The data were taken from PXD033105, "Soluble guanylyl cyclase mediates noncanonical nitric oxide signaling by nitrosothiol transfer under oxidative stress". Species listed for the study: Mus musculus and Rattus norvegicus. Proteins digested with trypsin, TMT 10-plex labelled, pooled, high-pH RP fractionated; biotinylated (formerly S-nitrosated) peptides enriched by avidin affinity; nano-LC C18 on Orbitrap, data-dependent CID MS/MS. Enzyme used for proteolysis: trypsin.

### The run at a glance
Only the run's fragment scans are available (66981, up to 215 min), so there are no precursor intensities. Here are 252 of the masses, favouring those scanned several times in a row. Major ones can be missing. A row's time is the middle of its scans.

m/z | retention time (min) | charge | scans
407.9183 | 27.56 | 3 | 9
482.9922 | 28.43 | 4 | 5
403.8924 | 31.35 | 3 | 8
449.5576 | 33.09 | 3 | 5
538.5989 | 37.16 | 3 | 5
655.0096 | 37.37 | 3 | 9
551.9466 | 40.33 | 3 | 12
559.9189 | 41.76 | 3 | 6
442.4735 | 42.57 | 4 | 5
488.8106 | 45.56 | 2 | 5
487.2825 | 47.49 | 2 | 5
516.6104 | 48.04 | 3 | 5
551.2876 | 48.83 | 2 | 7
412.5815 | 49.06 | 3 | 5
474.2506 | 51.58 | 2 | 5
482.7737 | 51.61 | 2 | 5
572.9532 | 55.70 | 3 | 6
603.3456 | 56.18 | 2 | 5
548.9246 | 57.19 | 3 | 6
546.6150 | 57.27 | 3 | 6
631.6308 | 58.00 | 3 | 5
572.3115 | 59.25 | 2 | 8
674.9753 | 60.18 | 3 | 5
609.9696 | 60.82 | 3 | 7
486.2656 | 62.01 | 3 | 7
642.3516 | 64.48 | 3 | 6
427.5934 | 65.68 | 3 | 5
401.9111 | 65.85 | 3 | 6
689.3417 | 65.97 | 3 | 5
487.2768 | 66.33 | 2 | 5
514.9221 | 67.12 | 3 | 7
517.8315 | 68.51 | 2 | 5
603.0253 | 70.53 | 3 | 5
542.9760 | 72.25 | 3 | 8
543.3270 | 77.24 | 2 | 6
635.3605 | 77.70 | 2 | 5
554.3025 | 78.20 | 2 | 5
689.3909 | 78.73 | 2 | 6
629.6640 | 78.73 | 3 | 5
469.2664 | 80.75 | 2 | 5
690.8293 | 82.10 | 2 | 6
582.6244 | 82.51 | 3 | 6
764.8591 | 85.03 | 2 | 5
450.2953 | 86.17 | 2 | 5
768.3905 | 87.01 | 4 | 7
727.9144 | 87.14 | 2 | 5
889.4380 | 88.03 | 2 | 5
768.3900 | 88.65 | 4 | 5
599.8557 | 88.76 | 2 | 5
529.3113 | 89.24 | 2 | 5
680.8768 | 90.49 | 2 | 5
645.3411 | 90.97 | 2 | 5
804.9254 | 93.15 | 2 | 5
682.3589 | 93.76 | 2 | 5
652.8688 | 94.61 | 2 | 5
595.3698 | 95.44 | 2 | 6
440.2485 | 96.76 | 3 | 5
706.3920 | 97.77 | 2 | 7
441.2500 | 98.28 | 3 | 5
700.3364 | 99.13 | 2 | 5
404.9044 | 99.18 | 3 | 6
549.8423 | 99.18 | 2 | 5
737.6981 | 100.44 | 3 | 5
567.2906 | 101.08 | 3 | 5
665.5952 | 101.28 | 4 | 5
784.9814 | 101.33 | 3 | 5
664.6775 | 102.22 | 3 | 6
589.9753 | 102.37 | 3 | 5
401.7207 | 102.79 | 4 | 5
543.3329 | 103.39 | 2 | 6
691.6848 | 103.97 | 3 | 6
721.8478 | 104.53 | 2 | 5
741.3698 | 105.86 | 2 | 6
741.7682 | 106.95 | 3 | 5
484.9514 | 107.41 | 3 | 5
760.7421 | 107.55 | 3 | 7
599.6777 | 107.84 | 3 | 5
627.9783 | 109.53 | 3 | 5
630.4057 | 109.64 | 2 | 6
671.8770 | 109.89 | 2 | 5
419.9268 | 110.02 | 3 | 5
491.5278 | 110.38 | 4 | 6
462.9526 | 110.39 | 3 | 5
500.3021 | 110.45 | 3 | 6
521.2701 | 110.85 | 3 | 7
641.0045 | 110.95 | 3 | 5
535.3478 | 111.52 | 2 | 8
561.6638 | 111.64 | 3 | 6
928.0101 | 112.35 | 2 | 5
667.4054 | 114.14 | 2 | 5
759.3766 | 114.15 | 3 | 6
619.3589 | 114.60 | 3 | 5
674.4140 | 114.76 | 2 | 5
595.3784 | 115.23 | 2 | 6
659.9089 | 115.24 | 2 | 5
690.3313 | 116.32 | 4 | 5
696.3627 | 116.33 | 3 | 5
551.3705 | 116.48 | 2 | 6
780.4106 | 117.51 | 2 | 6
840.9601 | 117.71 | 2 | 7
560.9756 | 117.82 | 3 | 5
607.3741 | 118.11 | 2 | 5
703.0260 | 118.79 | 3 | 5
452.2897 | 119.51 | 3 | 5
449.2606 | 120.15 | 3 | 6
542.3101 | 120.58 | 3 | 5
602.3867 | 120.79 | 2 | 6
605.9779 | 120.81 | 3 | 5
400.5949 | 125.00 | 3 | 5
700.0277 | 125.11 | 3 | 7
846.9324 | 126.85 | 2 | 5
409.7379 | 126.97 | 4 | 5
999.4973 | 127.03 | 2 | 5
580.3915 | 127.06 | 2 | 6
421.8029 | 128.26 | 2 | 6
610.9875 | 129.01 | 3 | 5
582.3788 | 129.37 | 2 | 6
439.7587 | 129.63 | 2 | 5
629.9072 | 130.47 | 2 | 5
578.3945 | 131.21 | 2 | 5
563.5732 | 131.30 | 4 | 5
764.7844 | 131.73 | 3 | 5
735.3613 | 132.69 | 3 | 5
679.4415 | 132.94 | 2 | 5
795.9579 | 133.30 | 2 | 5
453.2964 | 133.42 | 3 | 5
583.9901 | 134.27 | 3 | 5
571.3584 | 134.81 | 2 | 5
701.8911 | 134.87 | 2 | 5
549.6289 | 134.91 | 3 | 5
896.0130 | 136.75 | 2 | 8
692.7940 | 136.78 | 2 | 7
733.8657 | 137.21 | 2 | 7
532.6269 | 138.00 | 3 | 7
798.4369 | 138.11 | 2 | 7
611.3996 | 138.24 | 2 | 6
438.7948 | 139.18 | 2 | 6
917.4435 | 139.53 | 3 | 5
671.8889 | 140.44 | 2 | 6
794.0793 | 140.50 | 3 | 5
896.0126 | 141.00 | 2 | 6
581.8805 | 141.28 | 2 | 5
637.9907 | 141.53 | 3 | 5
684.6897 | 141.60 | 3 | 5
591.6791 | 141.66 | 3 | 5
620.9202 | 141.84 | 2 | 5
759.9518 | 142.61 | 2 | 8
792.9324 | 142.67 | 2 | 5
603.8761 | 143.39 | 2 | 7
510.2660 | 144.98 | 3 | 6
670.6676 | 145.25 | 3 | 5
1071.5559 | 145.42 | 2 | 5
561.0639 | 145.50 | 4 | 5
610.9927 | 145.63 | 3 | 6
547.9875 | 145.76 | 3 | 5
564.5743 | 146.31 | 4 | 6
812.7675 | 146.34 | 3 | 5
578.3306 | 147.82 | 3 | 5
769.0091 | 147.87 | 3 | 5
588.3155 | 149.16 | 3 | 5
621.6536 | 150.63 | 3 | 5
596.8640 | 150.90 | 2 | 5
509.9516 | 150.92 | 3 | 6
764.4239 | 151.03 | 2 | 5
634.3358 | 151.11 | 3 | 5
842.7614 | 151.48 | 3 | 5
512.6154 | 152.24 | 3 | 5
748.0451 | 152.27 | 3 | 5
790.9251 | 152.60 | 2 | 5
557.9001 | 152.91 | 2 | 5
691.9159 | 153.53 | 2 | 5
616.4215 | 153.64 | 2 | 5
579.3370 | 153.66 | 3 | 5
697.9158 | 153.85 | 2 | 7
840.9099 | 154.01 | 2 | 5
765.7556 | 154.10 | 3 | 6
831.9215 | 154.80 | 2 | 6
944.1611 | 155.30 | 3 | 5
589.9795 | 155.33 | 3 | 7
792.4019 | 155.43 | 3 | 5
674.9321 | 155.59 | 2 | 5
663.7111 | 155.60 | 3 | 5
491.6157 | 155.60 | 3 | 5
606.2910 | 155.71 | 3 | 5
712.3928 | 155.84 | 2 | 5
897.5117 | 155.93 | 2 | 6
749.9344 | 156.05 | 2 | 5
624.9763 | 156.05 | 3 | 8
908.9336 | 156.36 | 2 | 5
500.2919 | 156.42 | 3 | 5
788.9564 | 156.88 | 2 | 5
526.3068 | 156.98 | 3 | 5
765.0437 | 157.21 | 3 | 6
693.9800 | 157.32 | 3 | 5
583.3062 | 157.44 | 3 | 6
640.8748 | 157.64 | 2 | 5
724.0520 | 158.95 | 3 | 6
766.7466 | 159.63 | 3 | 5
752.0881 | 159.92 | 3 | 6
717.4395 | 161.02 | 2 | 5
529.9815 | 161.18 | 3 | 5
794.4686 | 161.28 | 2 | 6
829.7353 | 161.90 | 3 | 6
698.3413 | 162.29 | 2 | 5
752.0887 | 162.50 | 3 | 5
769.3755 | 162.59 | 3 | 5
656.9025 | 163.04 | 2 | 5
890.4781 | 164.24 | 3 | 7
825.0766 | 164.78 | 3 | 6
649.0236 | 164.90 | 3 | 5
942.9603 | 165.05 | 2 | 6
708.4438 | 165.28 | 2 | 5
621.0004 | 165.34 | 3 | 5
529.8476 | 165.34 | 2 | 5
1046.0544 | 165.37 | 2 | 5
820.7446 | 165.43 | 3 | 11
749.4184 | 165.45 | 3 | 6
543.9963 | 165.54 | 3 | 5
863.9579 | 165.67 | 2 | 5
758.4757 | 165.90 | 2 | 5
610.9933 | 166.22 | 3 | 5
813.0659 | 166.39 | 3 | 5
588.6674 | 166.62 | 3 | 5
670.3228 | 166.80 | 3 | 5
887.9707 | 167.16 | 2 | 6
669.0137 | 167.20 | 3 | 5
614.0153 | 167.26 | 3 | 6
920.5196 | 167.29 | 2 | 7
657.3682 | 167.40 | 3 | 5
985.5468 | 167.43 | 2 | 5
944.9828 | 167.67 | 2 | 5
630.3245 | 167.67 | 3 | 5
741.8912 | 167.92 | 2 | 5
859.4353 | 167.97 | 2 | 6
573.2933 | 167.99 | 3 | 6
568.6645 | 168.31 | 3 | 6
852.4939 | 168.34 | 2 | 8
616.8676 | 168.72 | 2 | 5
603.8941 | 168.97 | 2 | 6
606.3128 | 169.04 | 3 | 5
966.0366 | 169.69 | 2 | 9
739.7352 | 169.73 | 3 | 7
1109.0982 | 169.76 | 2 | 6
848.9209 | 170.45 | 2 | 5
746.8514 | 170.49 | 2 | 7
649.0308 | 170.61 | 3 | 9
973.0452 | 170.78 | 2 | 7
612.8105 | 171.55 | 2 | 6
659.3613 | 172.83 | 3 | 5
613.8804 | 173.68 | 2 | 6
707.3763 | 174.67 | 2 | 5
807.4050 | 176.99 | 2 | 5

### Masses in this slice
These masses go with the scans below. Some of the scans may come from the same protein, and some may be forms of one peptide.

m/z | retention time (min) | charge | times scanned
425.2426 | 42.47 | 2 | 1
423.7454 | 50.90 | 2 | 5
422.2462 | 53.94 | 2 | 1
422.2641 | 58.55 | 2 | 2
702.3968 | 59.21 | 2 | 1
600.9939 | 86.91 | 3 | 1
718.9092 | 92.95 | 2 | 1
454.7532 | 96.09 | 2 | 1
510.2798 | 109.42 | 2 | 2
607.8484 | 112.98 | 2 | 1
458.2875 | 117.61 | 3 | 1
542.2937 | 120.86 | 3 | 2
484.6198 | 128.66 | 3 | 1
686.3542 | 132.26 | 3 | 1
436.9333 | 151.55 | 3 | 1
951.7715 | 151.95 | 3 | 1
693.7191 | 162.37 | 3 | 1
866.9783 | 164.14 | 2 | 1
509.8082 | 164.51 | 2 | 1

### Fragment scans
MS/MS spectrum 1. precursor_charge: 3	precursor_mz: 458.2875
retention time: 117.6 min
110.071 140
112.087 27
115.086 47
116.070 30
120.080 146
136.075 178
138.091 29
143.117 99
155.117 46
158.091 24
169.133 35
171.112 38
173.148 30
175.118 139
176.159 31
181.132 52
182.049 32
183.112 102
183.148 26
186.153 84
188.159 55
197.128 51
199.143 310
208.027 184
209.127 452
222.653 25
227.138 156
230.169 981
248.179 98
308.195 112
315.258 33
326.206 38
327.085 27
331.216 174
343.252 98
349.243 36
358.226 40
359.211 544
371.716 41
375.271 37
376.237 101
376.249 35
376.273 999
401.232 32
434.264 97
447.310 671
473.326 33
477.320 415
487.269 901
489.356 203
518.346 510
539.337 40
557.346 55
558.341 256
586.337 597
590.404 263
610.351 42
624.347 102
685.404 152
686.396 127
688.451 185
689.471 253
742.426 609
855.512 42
Assigned peaks:
| m/z | ion |
|---|---|
| 143.117 | internal GL-CO |
| 171.112 | internal GL |
| 199.143 | internal VV |
| 230.169 | intact tag |
| 331.216 | a1 |
| 359.211 | b1 |
| 376.273 | y1 |
| 447.310 | y2 |
| 487.269 | b2 |
| 518.346 | y3 |
| 558.341 | a3 |
| 586.337 | b3 |
| 685.404 | b4 |
| 688.451 | y5 |
| 742.426 | b5 |
| 855.512 | b6 |
Matches:
#1 (+229.16)-EQVVGLAAK(+229.16) (prob. 0.99)
From: Heat shock 70 kDa protein 14 (Hspa14, Q6AYB4, Rattus norvegicus)

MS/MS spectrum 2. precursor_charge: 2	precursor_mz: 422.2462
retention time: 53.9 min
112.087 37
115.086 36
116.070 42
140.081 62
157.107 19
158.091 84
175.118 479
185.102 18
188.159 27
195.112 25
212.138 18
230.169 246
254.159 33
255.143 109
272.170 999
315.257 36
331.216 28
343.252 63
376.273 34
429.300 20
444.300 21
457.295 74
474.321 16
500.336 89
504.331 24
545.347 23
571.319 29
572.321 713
Assigned peaks: none made
Matches: no confident match

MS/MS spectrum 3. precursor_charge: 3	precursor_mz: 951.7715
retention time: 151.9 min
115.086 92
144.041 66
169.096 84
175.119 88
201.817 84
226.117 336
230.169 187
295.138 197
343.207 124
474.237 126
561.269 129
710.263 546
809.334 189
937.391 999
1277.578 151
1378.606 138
Assigned peaks:
| m/z | ion |
|---|---|
| 169.096 | internal PA |
| 175.119 | y1 |
| 226.117 | internal QP |
| 230.169 | intact tag |
| 343.207 | y3 |
| 474.237 | b2 |
| 561.269 | b3 |
| 710.263 | b4 |
| 809.334 | b5 |
| 937.391 | b6 |
| 1277.578 | y12 |
| 1378.606 | y13 |
Matches:
#1 (+229.16)-EDSC(+45.99)VQPQSLLTSQENNSTSSPAR (prob. 0.90)
From: Complement component receptor 1-like protein (Cr1l, Q63135, Rattus norvegicus)

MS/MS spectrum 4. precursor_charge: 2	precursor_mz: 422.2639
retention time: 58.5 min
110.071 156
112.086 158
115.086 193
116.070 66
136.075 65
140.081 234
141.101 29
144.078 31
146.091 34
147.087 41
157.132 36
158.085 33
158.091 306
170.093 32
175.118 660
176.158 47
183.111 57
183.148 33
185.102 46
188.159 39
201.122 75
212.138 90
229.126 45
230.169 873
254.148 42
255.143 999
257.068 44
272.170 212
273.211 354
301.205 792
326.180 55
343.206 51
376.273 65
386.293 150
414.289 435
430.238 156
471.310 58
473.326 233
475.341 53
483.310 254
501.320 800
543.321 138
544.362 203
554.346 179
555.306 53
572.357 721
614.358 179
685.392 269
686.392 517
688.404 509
Assigned peaks: none made
Matches: unidentified

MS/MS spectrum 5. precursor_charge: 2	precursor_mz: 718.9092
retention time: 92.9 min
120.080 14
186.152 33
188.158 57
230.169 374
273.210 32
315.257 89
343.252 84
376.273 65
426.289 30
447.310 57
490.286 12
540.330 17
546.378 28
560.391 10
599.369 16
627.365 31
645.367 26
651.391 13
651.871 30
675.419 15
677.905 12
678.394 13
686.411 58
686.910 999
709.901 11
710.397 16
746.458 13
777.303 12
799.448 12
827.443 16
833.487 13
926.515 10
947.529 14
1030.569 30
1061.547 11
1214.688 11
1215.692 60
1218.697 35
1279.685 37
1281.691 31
Assigned peaks:
| m/z | ion |
|---|---|
| 230.169 | intact tag |
| 315.257 | a1 |
| 343.252 | b1 |
| 376.273 | y1 |
| 426.289 | b2-CH4SO |
| 447.310 | y2 |
| 490.286 | b2 |
| 540.330 | b3-CH4SO |
| 546.378 | y3 |
| 627.365 | b4-CH4SO |
| 675.419 | y4 |
| 686.910 | parent-CH4SO^2 |
| 709.901 | parent-H2O^2 |
| 710.397 | parent-NH3^2 |
| 746.458 | y5 |
| 827.443 | b6-CH4SO |
| 833.487 | y6 |
| 926.515 | b7-CH4SO |
| 947.529 | y7 |
| 1030.569 | y8-CH4SO |
| 1061.547 | b8 |
Matches:
#1 (+229.16)-LM(+15.99)NSAEVAK(+229.16) (prob. 0.99)
From: Heat shock 70 kDa protein 14 (Hspa14, Q6AYB4, Rattus norvegicus)

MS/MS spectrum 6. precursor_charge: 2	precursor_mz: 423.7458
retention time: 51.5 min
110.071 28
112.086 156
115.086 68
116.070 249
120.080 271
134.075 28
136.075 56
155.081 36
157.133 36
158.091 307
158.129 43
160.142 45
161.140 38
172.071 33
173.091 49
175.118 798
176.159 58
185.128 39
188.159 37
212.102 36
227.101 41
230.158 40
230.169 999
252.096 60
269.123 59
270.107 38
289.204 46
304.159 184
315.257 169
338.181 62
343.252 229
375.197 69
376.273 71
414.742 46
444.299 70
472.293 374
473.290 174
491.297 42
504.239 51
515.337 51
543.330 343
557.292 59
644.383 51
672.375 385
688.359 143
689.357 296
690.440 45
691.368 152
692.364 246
Assigned peaks: none made
Matches: unassigned

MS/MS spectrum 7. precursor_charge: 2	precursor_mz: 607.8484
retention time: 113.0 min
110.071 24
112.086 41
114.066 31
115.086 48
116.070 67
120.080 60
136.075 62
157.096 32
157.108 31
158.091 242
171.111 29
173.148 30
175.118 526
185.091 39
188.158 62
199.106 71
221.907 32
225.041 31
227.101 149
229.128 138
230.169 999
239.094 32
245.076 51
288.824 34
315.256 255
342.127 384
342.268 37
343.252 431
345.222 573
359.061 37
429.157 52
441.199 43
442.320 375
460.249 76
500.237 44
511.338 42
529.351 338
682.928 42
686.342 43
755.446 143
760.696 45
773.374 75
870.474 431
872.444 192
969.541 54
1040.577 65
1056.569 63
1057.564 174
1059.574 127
Assigned peaks:
| m/z | ion |
|---|---|
| 112.086 | R-NH3 immonium |
| 157.096 | internal SP-CO |
| 157.108 | y1-H2O |
| 158.091 | y1-NH3 |
| 171.111 | internal VA |
| 175.118 | y1 |
| 185.091 | internal SP |
| 199.106 | internal PE-CO |
| 227.101 | internal PE |
| 229.128 | y2-NH3 |
| 230.169 | intact tag |
| 245.076 | internal ED |
| 315.256 | a1 |
| 342.127 | internal PED |
| 343.252 | b1 |
| 345.222 | y3 |
| 429.157 | internal SPED |
| 442.320 | b2 |
| 460.249 | y4 |
| 511.338 | b3-H2O |
| 529.351 | b3 |
| 686.342 | y6 |
| 755.446 | b5 |
| 773.374 | y7 |
| 870.474 | b6 |
| 872.444 | y8 |
| 969.541 | b7 |
| 1040.577 | b8 |
Matches:
#1 (+229.16)-LVSPEDVAR (prob. 0.99)
From: Heat shock 70 kDa protein 14 (Hspa14, Q6AYB4, Rattus norvegicus)

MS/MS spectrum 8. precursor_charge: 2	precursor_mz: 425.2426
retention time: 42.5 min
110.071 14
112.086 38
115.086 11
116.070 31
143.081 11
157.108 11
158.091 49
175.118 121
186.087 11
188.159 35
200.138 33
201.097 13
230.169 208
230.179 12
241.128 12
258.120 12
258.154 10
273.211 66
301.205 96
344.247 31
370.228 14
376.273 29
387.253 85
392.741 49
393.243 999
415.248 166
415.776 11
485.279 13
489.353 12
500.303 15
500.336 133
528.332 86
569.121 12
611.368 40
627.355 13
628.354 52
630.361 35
Assigned peaks: none made
Matches: unidentified

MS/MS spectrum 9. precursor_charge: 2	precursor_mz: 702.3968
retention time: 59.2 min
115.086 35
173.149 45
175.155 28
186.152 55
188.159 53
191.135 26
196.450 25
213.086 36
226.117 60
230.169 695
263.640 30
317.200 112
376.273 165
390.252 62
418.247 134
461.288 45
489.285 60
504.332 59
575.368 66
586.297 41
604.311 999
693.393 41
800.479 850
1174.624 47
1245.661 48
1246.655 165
Assigned peaks:
| m/z | ion |
|---|---|
| 213.086 | internal DP |
| 226.117 | internal PQ |
| 230.169 | intact tag |
| 317.200 | b1 |
| 376.273 | y1 |
| 390.252 | a2 |
| 418.247 | b2 |
| 461.288 | a3 |
| 489.285 | b3 |
| 504.332 | y2 |
| 575.368 | y3 |
| 586.297 | b4-H2O |
| 604.311 | b4 |
| 693.393 | parent-H2O^2 |
| 800.479 | y5 |
Matches:
#1 (+229.16)-STADPQAQK(+229.16) (prob. 0.99)
From: Heat shock 70 kDa protein 14 (Hspa14, Q6AYB4, Rattus norvegicus)

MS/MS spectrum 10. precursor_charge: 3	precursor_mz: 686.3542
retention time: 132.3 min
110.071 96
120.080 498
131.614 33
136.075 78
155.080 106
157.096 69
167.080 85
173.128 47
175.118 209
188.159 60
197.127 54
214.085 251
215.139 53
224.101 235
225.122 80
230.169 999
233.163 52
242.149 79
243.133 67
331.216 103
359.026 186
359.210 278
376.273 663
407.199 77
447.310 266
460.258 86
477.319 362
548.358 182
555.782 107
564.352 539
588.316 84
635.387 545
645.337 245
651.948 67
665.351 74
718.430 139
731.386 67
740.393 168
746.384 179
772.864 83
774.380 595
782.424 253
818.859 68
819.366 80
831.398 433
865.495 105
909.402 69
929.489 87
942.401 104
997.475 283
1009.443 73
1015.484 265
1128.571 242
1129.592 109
Assigned peaks:
| m/z | ion |
|---|---|
| 120.080 | F immonium |
| 155.080 | internal GP |
| 230.169 | intact tag |
| 331.216 | a1 |
| 359.210 | b1 |
| 376.273 | y1 |
| 460.258 | b2 |
| 477.319 | y2 |
| 564.352 | y3 |
| 588.316 | b3 |
| 635.387 | y4 |
| 645.337 | b4 |
| 746.384 | a5 |
| 774.380 | b5 |
| 782.424 | y5 |
| 831.398 | b6 |
| 865.495 | y6-CH4SO |
| 929.489 | y6 |
| 997.475 | b8-H2O |
| 1015.484 | b8 |
| 1128.571 | b9 |
Matches:
#1 (+229.16)-ETQGEGPSLFM(+15.99)ASTK(+229.16) (prob. 0.99)
From: Nuclear factor NF-kappa-B p105 subunit (Nfkb1, Q63369, Rattus norvegicus)

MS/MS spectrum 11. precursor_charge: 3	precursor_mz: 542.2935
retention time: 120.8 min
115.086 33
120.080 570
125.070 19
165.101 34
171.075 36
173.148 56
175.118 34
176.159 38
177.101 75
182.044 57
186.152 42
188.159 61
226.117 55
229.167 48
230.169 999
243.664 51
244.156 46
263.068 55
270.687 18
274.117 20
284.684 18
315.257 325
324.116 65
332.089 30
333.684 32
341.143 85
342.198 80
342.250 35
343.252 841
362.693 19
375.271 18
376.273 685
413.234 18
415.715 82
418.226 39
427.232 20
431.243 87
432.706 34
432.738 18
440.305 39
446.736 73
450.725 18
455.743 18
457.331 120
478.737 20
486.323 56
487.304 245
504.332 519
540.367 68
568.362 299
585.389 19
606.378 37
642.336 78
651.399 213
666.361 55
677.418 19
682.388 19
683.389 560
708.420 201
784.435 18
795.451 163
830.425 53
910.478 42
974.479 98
Assigned peaks:
| m/z | ion |
|---|---|
| 120.080 | F immonium |
| 226.117 | internal PQ |
| 230.169 | intact tag |
| 244.156 | y2-NH3^2 |
| 263.068 | internal DM(+15.99) |
| 315.257 | a1 |
| 341.143 | internal PQD |
| 343.252 | b1 |
| 376.273 | y1 |
| 440.305 | b2 |
| 486.323 | y2-H2O |
| 487.304 | y2-NH3 |
| 504.332 | y2 |
| 540.367 | a3 |
| 568.362 | b3 |
| 651.399 | y3 |
| 666.361 | b4-NH3 |
| 683.389 | b4 |
| 708.420 | y4 |
| 795.451 | y5 |
| 830.425 | b5 |
| 910.478 | b7-CH4SO |
| 974.479 | b7 |
Matches:
#1 (+229.16)-LPQDM(+15.99)SGFQK(+229.16) (prob. 0.99)
From: Complement component receptor 1-like protein (Cr1l, Q63135, Rattus norvegicus)

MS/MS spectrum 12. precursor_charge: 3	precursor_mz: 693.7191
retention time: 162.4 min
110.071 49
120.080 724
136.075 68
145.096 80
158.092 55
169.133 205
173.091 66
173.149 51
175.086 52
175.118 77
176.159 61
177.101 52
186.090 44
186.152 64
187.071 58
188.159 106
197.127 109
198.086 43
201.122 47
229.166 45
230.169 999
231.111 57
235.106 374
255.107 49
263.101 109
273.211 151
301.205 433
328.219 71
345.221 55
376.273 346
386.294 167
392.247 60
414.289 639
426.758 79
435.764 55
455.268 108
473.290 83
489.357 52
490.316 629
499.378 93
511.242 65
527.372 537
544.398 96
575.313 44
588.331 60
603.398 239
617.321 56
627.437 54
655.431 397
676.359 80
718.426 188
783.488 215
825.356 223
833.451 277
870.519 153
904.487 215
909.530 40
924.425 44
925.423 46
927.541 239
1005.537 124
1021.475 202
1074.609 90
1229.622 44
Assigned peaks:
| m/z | ion |
|---|---|
| 120.080 | F immonium |
| 145.096 | internal TA-CO |
| 173.091 | internal TA |
| 187.071 | internal AD |
| 230.169 | intact tag |
| 273.211 | a1 |
| 301.205 | b1 |
| 376.273 | y1 |
| 386.294 | a2 |
| 414.289 | b2 |
| 473.290 | y2-NH3 |
| 490.316 | y2 |
| 499.378 | a3 |
| 527.372 | b3 |
| 603.398 | y3 |
| 627.437 | a4 |
| 655.431 | b4 |
| 718.426 | y4 |
| 783.488 | b5 |
| 833.451 | y5 |
| 870.519 | b6 |
| 904.487 | y6 |
| 909.530 | b7-H2O |
| 927.541 | b7 |
| 1005.537 | y7 |
| 1074.609 | b8 |
Matches:
#1 (+229.16)-ALLQQSGFTADDINK(+229.16) (prob. 0.99)
From: Heat shock 70 kDa protein 14 (Hspa14, Q6AYB4, Rattus norvegicus)

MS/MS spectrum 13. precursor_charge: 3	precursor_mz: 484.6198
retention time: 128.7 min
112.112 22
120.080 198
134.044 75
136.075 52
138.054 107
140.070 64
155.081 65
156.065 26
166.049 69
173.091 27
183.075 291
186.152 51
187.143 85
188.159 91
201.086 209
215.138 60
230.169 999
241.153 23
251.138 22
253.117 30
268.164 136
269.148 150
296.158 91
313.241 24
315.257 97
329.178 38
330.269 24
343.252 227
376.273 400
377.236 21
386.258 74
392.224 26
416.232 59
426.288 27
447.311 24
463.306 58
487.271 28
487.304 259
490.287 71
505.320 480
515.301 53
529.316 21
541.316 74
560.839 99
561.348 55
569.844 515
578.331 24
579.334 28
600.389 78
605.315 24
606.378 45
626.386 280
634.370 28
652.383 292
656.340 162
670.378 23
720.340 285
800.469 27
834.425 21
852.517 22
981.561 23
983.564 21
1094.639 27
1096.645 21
Assigned peaks: none made
Matches: none found

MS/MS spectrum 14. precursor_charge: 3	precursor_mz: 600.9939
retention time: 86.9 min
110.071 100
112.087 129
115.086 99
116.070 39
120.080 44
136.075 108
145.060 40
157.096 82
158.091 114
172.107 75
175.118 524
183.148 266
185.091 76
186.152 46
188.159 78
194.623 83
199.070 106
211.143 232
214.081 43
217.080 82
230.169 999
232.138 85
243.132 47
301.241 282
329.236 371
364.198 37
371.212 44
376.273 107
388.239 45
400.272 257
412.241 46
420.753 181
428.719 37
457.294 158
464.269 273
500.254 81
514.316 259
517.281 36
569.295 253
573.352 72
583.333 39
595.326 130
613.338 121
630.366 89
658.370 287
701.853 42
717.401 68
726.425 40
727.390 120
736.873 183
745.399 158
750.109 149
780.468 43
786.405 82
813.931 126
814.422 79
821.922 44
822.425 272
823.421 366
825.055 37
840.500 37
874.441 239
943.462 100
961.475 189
Assigned peaks:
| m/z | ion |
|---|---|
| 112.087 | R-NH3 immonium |
| 145.060 | internal GS |
| 157.096 | internal SP-CO |
| 158.091 | y1-NH3 |
| 175.118 | y1 |
| 183.148 | internal PL-CO |
| 185.091 | internal SP |
| 194.623 | y3^2 |
| 199.070 | internal SE-H2O |
| 211.143 | internal PL |
| 217.080 | internal SE |
| 230.169 | intact tag |
| 243.132 | internal LE |
| 301.241 | a1 |
| 329.236 | b1 |
| 371.212 | y3-NH3 |
| 388.239 | y3 |
| 400.272 | b2 |
| 412.241 | y7-NH3^2 |
| 420.753 | y7^2 |
| 457.294 | b3 |
| 464.269 | y8^2 |
| 500.254 | y4-NH3 |
| 514.316 | b4 |
| 517.281 | y4 |
| 583.333 | b5-H2O |
| 613.338 | y5-NH3 |
| 630.366 | y5 |
| 658.370 | b6 |
| 717.401 | a7 |
| 726.425 | y6-NH3 |
| 727.390 | b7-H2O |
| 736.873 | y15^2 |
| 745.399 | b7 |
| 813.931 | b15^2 |
| 840.500 | y7 |
| 874.441 | b8 |
| 943.462 | b9-H2O |
| 961.475 | b9 |
Matches:
#1 (+229.16)-VAGGSGSESPLLEGRR (prob. 0.99)
From: Phosphatidylserine synthase 2 (Ptdss2, B2GV22, Rattus norvegicus)

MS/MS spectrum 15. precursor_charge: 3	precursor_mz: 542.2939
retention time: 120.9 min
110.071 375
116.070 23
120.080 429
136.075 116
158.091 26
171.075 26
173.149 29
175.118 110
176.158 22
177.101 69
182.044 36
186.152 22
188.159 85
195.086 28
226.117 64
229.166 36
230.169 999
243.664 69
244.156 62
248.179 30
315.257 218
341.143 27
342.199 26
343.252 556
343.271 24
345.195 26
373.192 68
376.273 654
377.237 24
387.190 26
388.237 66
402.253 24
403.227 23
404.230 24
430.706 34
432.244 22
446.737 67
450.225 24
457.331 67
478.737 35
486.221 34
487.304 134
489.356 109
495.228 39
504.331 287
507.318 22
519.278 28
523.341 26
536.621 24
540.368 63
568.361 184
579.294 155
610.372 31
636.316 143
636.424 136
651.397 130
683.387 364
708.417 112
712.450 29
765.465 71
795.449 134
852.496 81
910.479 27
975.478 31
Same precursor as scan 11 and at about the same time. Recurring here: that scan's b1, b3, b4, y1, y2, y3, y4 and y5.
Assigned peaks:
| m/z | ion |
|---|---|
| 120.080 | F immonium |
| 226.117 | internal PQ |
| 230.169 | intact tag |
| 244.156 | y2-NH3^2 |
| 315.257 | a1 |
| 341.143 | internal PQD |
| 343.252 | b1 |
| 376.273 | y1 |
| 487.304 | y2-NH3 |
| 504.331 | y2 |
| 536.621 | parent-NH3^3 |
| 540.368 | a3 |
| 568.361 | b3 |
| 651.397 | y3 |
| 683.387 | b4 |
| 708.417 | y4 |
| 795.449 | y5 |
| 910.479 | b7-CH4SO |
Matches:
#1 (+229.16)-LPQDM(+15.99)SGFQK(+229.16) (prob. 0.99)
From: Complement component receptor 1-like protein (Cr1l, Q63135, Rattus norvegicus)

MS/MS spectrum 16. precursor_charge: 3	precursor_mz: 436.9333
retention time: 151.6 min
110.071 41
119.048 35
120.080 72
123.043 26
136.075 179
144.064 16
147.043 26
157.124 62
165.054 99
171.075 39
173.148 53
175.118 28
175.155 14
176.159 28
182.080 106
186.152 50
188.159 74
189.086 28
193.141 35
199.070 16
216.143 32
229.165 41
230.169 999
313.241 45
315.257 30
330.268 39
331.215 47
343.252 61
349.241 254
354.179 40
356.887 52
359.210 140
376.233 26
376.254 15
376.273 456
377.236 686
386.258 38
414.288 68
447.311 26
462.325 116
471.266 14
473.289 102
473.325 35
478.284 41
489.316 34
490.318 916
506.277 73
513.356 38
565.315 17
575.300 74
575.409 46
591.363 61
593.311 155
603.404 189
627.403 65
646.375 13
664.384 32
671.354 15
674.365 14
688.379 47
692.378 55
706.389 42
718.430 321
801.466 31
Assigned peaks:
| m/z | ion |
|---|---|
| 120.080 | F immonium |
| 230.169 | intact tag |
| 349.241 | a1 |
| 376.273 | y1 |
| 377.236 | b1 |
| 462.325 | a2 |
| 473.289 | y2-NH3 |
| 490.318 | b2 |
| 575.409 | a3 |
| 591.363 | y3 |
| 603.404 | b3 |
| 688.379 | y4-H2O |
| 706.389 | y4 |
| 718.430 | b4 |
| 801.466 | b5-H2O |
Matches:
#1 (+229.16)-FLLDTNK(+229.16) (prob. 0.60)
#2 (+229.16)-FIIDNTK(+229.16) (prob. 0.35)
The evidence is split between these peptides.
From: DNA replication licensing factor MCM6 (Mcm6, P97311, Mus musculus), if the peptide is right

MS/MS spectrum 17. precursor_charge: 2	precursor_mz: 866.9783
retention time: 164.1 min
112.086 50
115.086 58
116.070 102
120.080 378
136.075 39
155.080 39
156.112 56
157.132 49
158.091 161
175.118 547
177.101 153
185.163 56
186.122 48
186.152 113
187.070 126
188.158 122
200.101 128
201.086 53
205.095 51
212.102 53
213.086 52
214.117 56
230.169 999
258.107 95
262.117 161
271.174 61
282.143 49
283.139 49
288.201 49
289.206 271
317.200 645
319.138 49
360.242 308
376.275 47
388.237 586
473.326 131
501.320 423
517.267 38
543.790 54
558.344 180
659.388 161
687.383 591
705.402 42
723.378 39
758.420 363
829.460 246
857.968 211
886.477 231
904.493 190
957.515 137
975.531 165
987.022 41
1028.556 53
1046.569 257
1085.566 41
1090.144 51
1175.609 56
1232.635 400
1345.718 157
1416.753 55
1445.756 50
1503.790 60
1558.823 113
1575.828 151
Assigned peaks:
| m/z | ion |
|---|---|
| 112.086 | R-NH3 immonium |
| 120.080 | F immonium |
| 158.091 | y1-NH3 |
| 175.118 | y1 |
| 177.101 | internal GF-CO |
| 186.122 | internal NV-CO |
| 187.070 | internal GE |
| 200.101 | internal AAG |
| 201.086 | internal EA |
| 205.095 | internal GF |
| 214.117 | internal NV |
| 230.169 | intact tag |
| 258.107 | internal GEA |
| 262.117 | internal FN |
| 271.174 | y2-NH3 |
| 288.201 | y2 |
| 289.206 | a1 |
| 317.200 | b1 |
| 319.138 | internal GFN |
| 360.242 | a2 |
| 388.237 | b2 |
| 473.326 | a3 |
| 501.320 | b3 |
| 558.344 | b4 |
| 659.388 | a5 |
| 687.383 | b5 |
| 705.402 | y6 |
| 758.420 | b6 |
| 829.460 | b7 |
| 857.968 | parent-H2O^2 |
| 886.477 | b8 |
| 904.493 | y9 |
| 957.515 | b9 |
| 975.531 | y10 |
| 1028.556 | b10 |
| 1046.569 | y11 |
| 1085.566 | b11 |
| 1175.609 | y12 |
| 1232.635 | b12 |
| 1345.718 | y14 |
| 1416.753 | y15 |
| 1445.756 | b14 |
| 1558.823 | b15 |
Matches:
#1 (+229.16)-SALGEAAGAAGFNVLR (prob. 0.99)
From: Heat shock 70 kDa protein 14 (Hspa14, Q6AYB4, Rattus norvegicus)

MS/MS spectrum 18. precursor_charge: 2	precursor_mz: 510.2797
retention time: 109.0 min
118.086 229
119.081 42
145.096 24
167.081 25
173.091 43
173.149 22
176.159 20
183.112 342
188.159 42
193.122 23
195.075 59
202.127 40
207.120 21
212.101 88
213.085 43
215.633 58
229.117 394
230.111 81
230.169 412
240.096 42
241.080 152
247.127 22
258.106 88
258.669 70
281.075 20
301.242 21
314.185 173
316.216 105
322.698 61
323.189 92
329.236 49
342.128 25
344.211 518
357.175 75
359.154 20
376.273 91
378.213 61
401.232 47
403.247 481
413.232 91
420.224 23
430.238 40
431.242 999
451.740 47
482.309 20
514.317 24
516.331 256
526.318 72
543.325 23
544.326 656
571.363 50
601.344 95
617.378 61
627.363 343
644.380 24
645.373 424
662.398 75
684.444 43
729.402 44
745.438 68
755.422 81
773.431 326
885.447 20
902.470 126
Assigned peaks:
| m/z | ion |
|---|---|
| 118.086 | y1 |
| 212.101 | internal TQ-H2O |
| 229.117 | y2-H2O |
| 230.111 | internal TQ |
| 230.169 | intact tag |
| 240.096 | internal QE-H2O |
| 247.127 | y2 |
| 258.106 | internal QE |
| 316.216 | a1 |
| 344.211 | b1 |
| 357.175 | y3-H2O |
| 359.154 | internal TQE |
| 403.247 | a2 |
| 413.232 | b2-H2O |
| 431.242 | b2 |
| 516.331 | a3 |
| 526.318 | b3-H2O |
| 544.326 | b3 |
| 617.378 | a4 |
| 627.363 | b4-H2O |
| 645.373 | b4 |
| 745.438 | a5 |
| 755.422 | b5-H2O |
| 773.431 | b5 |
| 885.447 | b6-NH3 |
| 902.470 | b6 |
Matches:
#1 (+229.16)-NSLTQEV (prob. 0.99)
From: Complement component receptor 1-like protein (Cr1l, Q63135, Rattus norvegicus)

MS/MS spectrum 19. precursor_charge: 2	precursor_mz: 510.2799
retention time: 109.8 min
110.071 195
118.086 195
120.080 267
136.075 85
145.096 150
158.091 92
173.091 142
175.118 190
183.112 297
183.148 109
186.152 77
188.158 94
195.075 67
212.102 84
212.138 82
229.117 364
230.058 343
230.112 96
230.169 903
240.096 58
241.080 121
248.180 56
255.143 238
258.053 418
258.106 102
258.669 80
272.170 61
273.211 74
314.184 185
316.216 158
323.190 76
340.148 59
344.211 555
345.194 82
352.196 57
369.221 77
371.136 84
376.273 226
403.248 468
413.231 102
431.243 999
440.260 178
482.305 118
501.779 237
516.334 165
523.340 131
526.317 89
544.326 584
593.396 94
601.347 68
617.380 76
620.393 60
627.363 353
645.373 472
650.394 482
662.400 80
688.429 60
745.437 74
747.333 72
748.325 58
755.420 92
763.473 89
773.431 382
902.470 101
The same precursor as scan 18. Recurring here: scan 18's b1, b2, b3, b4, b5, b6 and y1.
Assigned peaks:
| m/z | ion |
|---|---|
| 118.086 | y1 |
| 212.102 | internal TQ-H2O |
| 229.117 | y2-H2O |
| 230.112 | internal TQ |
| 230.169 | intact tag |
| 240.096 | internal QE-H2O |
| 258.106 | internal QE |
| 316.216 | a1 |
| 344.211 | b1 |
| 403.248 | a2 |
| 413.231 | b2-H2O |
| 431.243 | b2 |
| 516.334 | a3 |
| 526.317 | b3-H2O |
| 544.326 | b3 |
| 617.380 | a4 |
| 627.363 | b4-H2O |
| 645.373 | b4 |
| 745.437 | a5 |
| 755.420 | b5-H2O |
| 773.431 | b5 |
| 902.470 | b6 |
Matches:
#1 (+229.16)-NSLTQEV (prob. 0.99)
From: Complement component receptor 1-like protein (Cr1l, Q63135, Rattus norvegicus)

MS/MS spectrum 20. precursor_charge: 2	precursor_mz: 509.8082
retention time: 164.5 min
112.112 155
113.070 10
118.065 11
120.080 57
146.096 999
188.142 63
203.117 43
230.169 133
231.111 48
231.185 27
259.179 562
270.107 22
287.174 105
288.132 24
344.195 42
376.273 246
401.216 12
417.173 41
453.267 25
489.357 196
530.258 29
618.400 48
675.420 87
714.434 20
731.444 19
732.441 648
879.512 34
Assigned peaks:
| m/z | ion |
|---|---|
| 230.169 | intact tag |
| 376.273 | y1 |
| 417.173 | b4 |
| 489.357 | y2 |
| 530.258 | b5 |
Matches:
#1 (+42.01)-M(+15.99)GVAIIK(+229.16) (prob. 0.90)
From: Vomeronasal type-1 receptor (Vmn1r68, E9Q0V3, Mus musculus)

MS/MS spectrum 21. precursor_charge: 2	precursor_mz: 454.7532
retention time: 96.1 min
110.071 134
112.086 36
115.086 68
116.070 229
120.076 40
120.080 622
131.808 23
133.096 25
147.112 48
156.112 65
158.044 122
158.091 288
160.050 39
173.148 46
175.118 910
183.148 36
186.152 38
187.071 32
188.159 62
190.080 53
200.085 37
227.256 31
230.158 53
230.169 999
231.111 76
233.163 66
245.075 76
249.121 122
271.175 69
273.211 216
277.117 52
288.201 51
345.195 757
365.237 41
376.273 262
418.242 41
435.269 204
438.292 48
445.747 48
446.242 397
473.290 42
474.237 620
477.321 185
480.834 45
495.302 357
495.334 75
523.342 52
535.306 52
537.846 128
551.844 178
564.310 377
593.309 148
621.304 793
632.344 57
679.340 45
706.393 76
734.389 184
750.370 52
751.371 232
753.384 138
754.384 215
Assigned peaks: none made
Matches: unknown

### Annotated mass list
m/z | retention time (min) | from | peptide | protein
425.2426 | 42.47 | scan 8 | not assigned | -
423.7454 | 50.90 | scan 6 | not assigned | -
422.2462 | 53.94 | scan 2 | not assigned | -
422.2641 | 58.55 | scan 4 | not assigned | -
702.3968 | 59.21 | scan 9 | (+229.16)-STADPQAQK(+229.16) | Hspa14
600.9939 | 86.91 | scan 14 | (+229.16)-VAGGSGSESPLLEGRR | Ptdss2
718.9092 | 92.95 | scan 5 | (+229.16)-LM(+15.99)NSAEVAK(+229.16) | Hspa14
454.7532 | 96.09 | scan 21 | not assigned | -
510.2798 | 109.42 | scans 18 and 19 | (+229.16)-NSLTQEV | Cr1l
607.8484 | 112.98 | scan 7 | (+229.16)-LVSPEDVAR | Hspa14
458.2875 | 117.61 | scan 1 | (+229.16)-EQVVGLAAK(+229.16) | Hspa14
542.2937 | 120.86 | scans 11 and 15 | (+229.16)-LPQDM(+15.99)SGFQK(+229.16) | Cr1l
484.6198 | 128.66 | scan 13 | not assigned | -
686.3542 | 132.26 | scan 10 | (+229.16)-ETQGEGPSLFM(+15.99)ASTK(+229.16) | Nfkb1
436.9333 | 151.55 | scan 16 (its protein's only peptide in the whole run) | (+229.16)-FLLDTNK(+229.16) (uncertain) | Mcm6, if the peptide is right (rests on one peptide)
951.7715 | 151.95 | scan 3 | (+229.16)-EDSC(+45.99)VQPQSLLTSQENNSTSSPAR | Cr1l
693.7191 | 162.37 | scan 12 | (+229.16)-ALLQQSGFTADDINK(+229.16) | Hspa14
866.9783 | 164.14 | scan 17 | (+229.16)-SALGEAAGAAGFNVLR | Hspa14
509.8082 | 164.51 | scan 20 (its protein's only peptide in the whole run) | (+42.01)-M(+15.99)GVAIIK(+229.16) | Vmn1r68 (rests on one peptide)

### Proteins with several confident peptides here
- Scans 1, 5, 7, 9, 12 and 17: 6 peptides of Heat shock 70 kDa protein 14 (Hspa14, Q6AYB4, Rattus norvegicus). These scans cover residues 45-53, 74-82, 110-118, 153-168, 261-269 and 317-331 of its 509 residues.
- Scans 3, 11, 15, 18 and 19: 3 peptides of Complement component receptor 1-like protein (Cr1l, Q63135, Rattus norvegicus). These scans cover residues 359-368 and 529-559 of its 559 residues.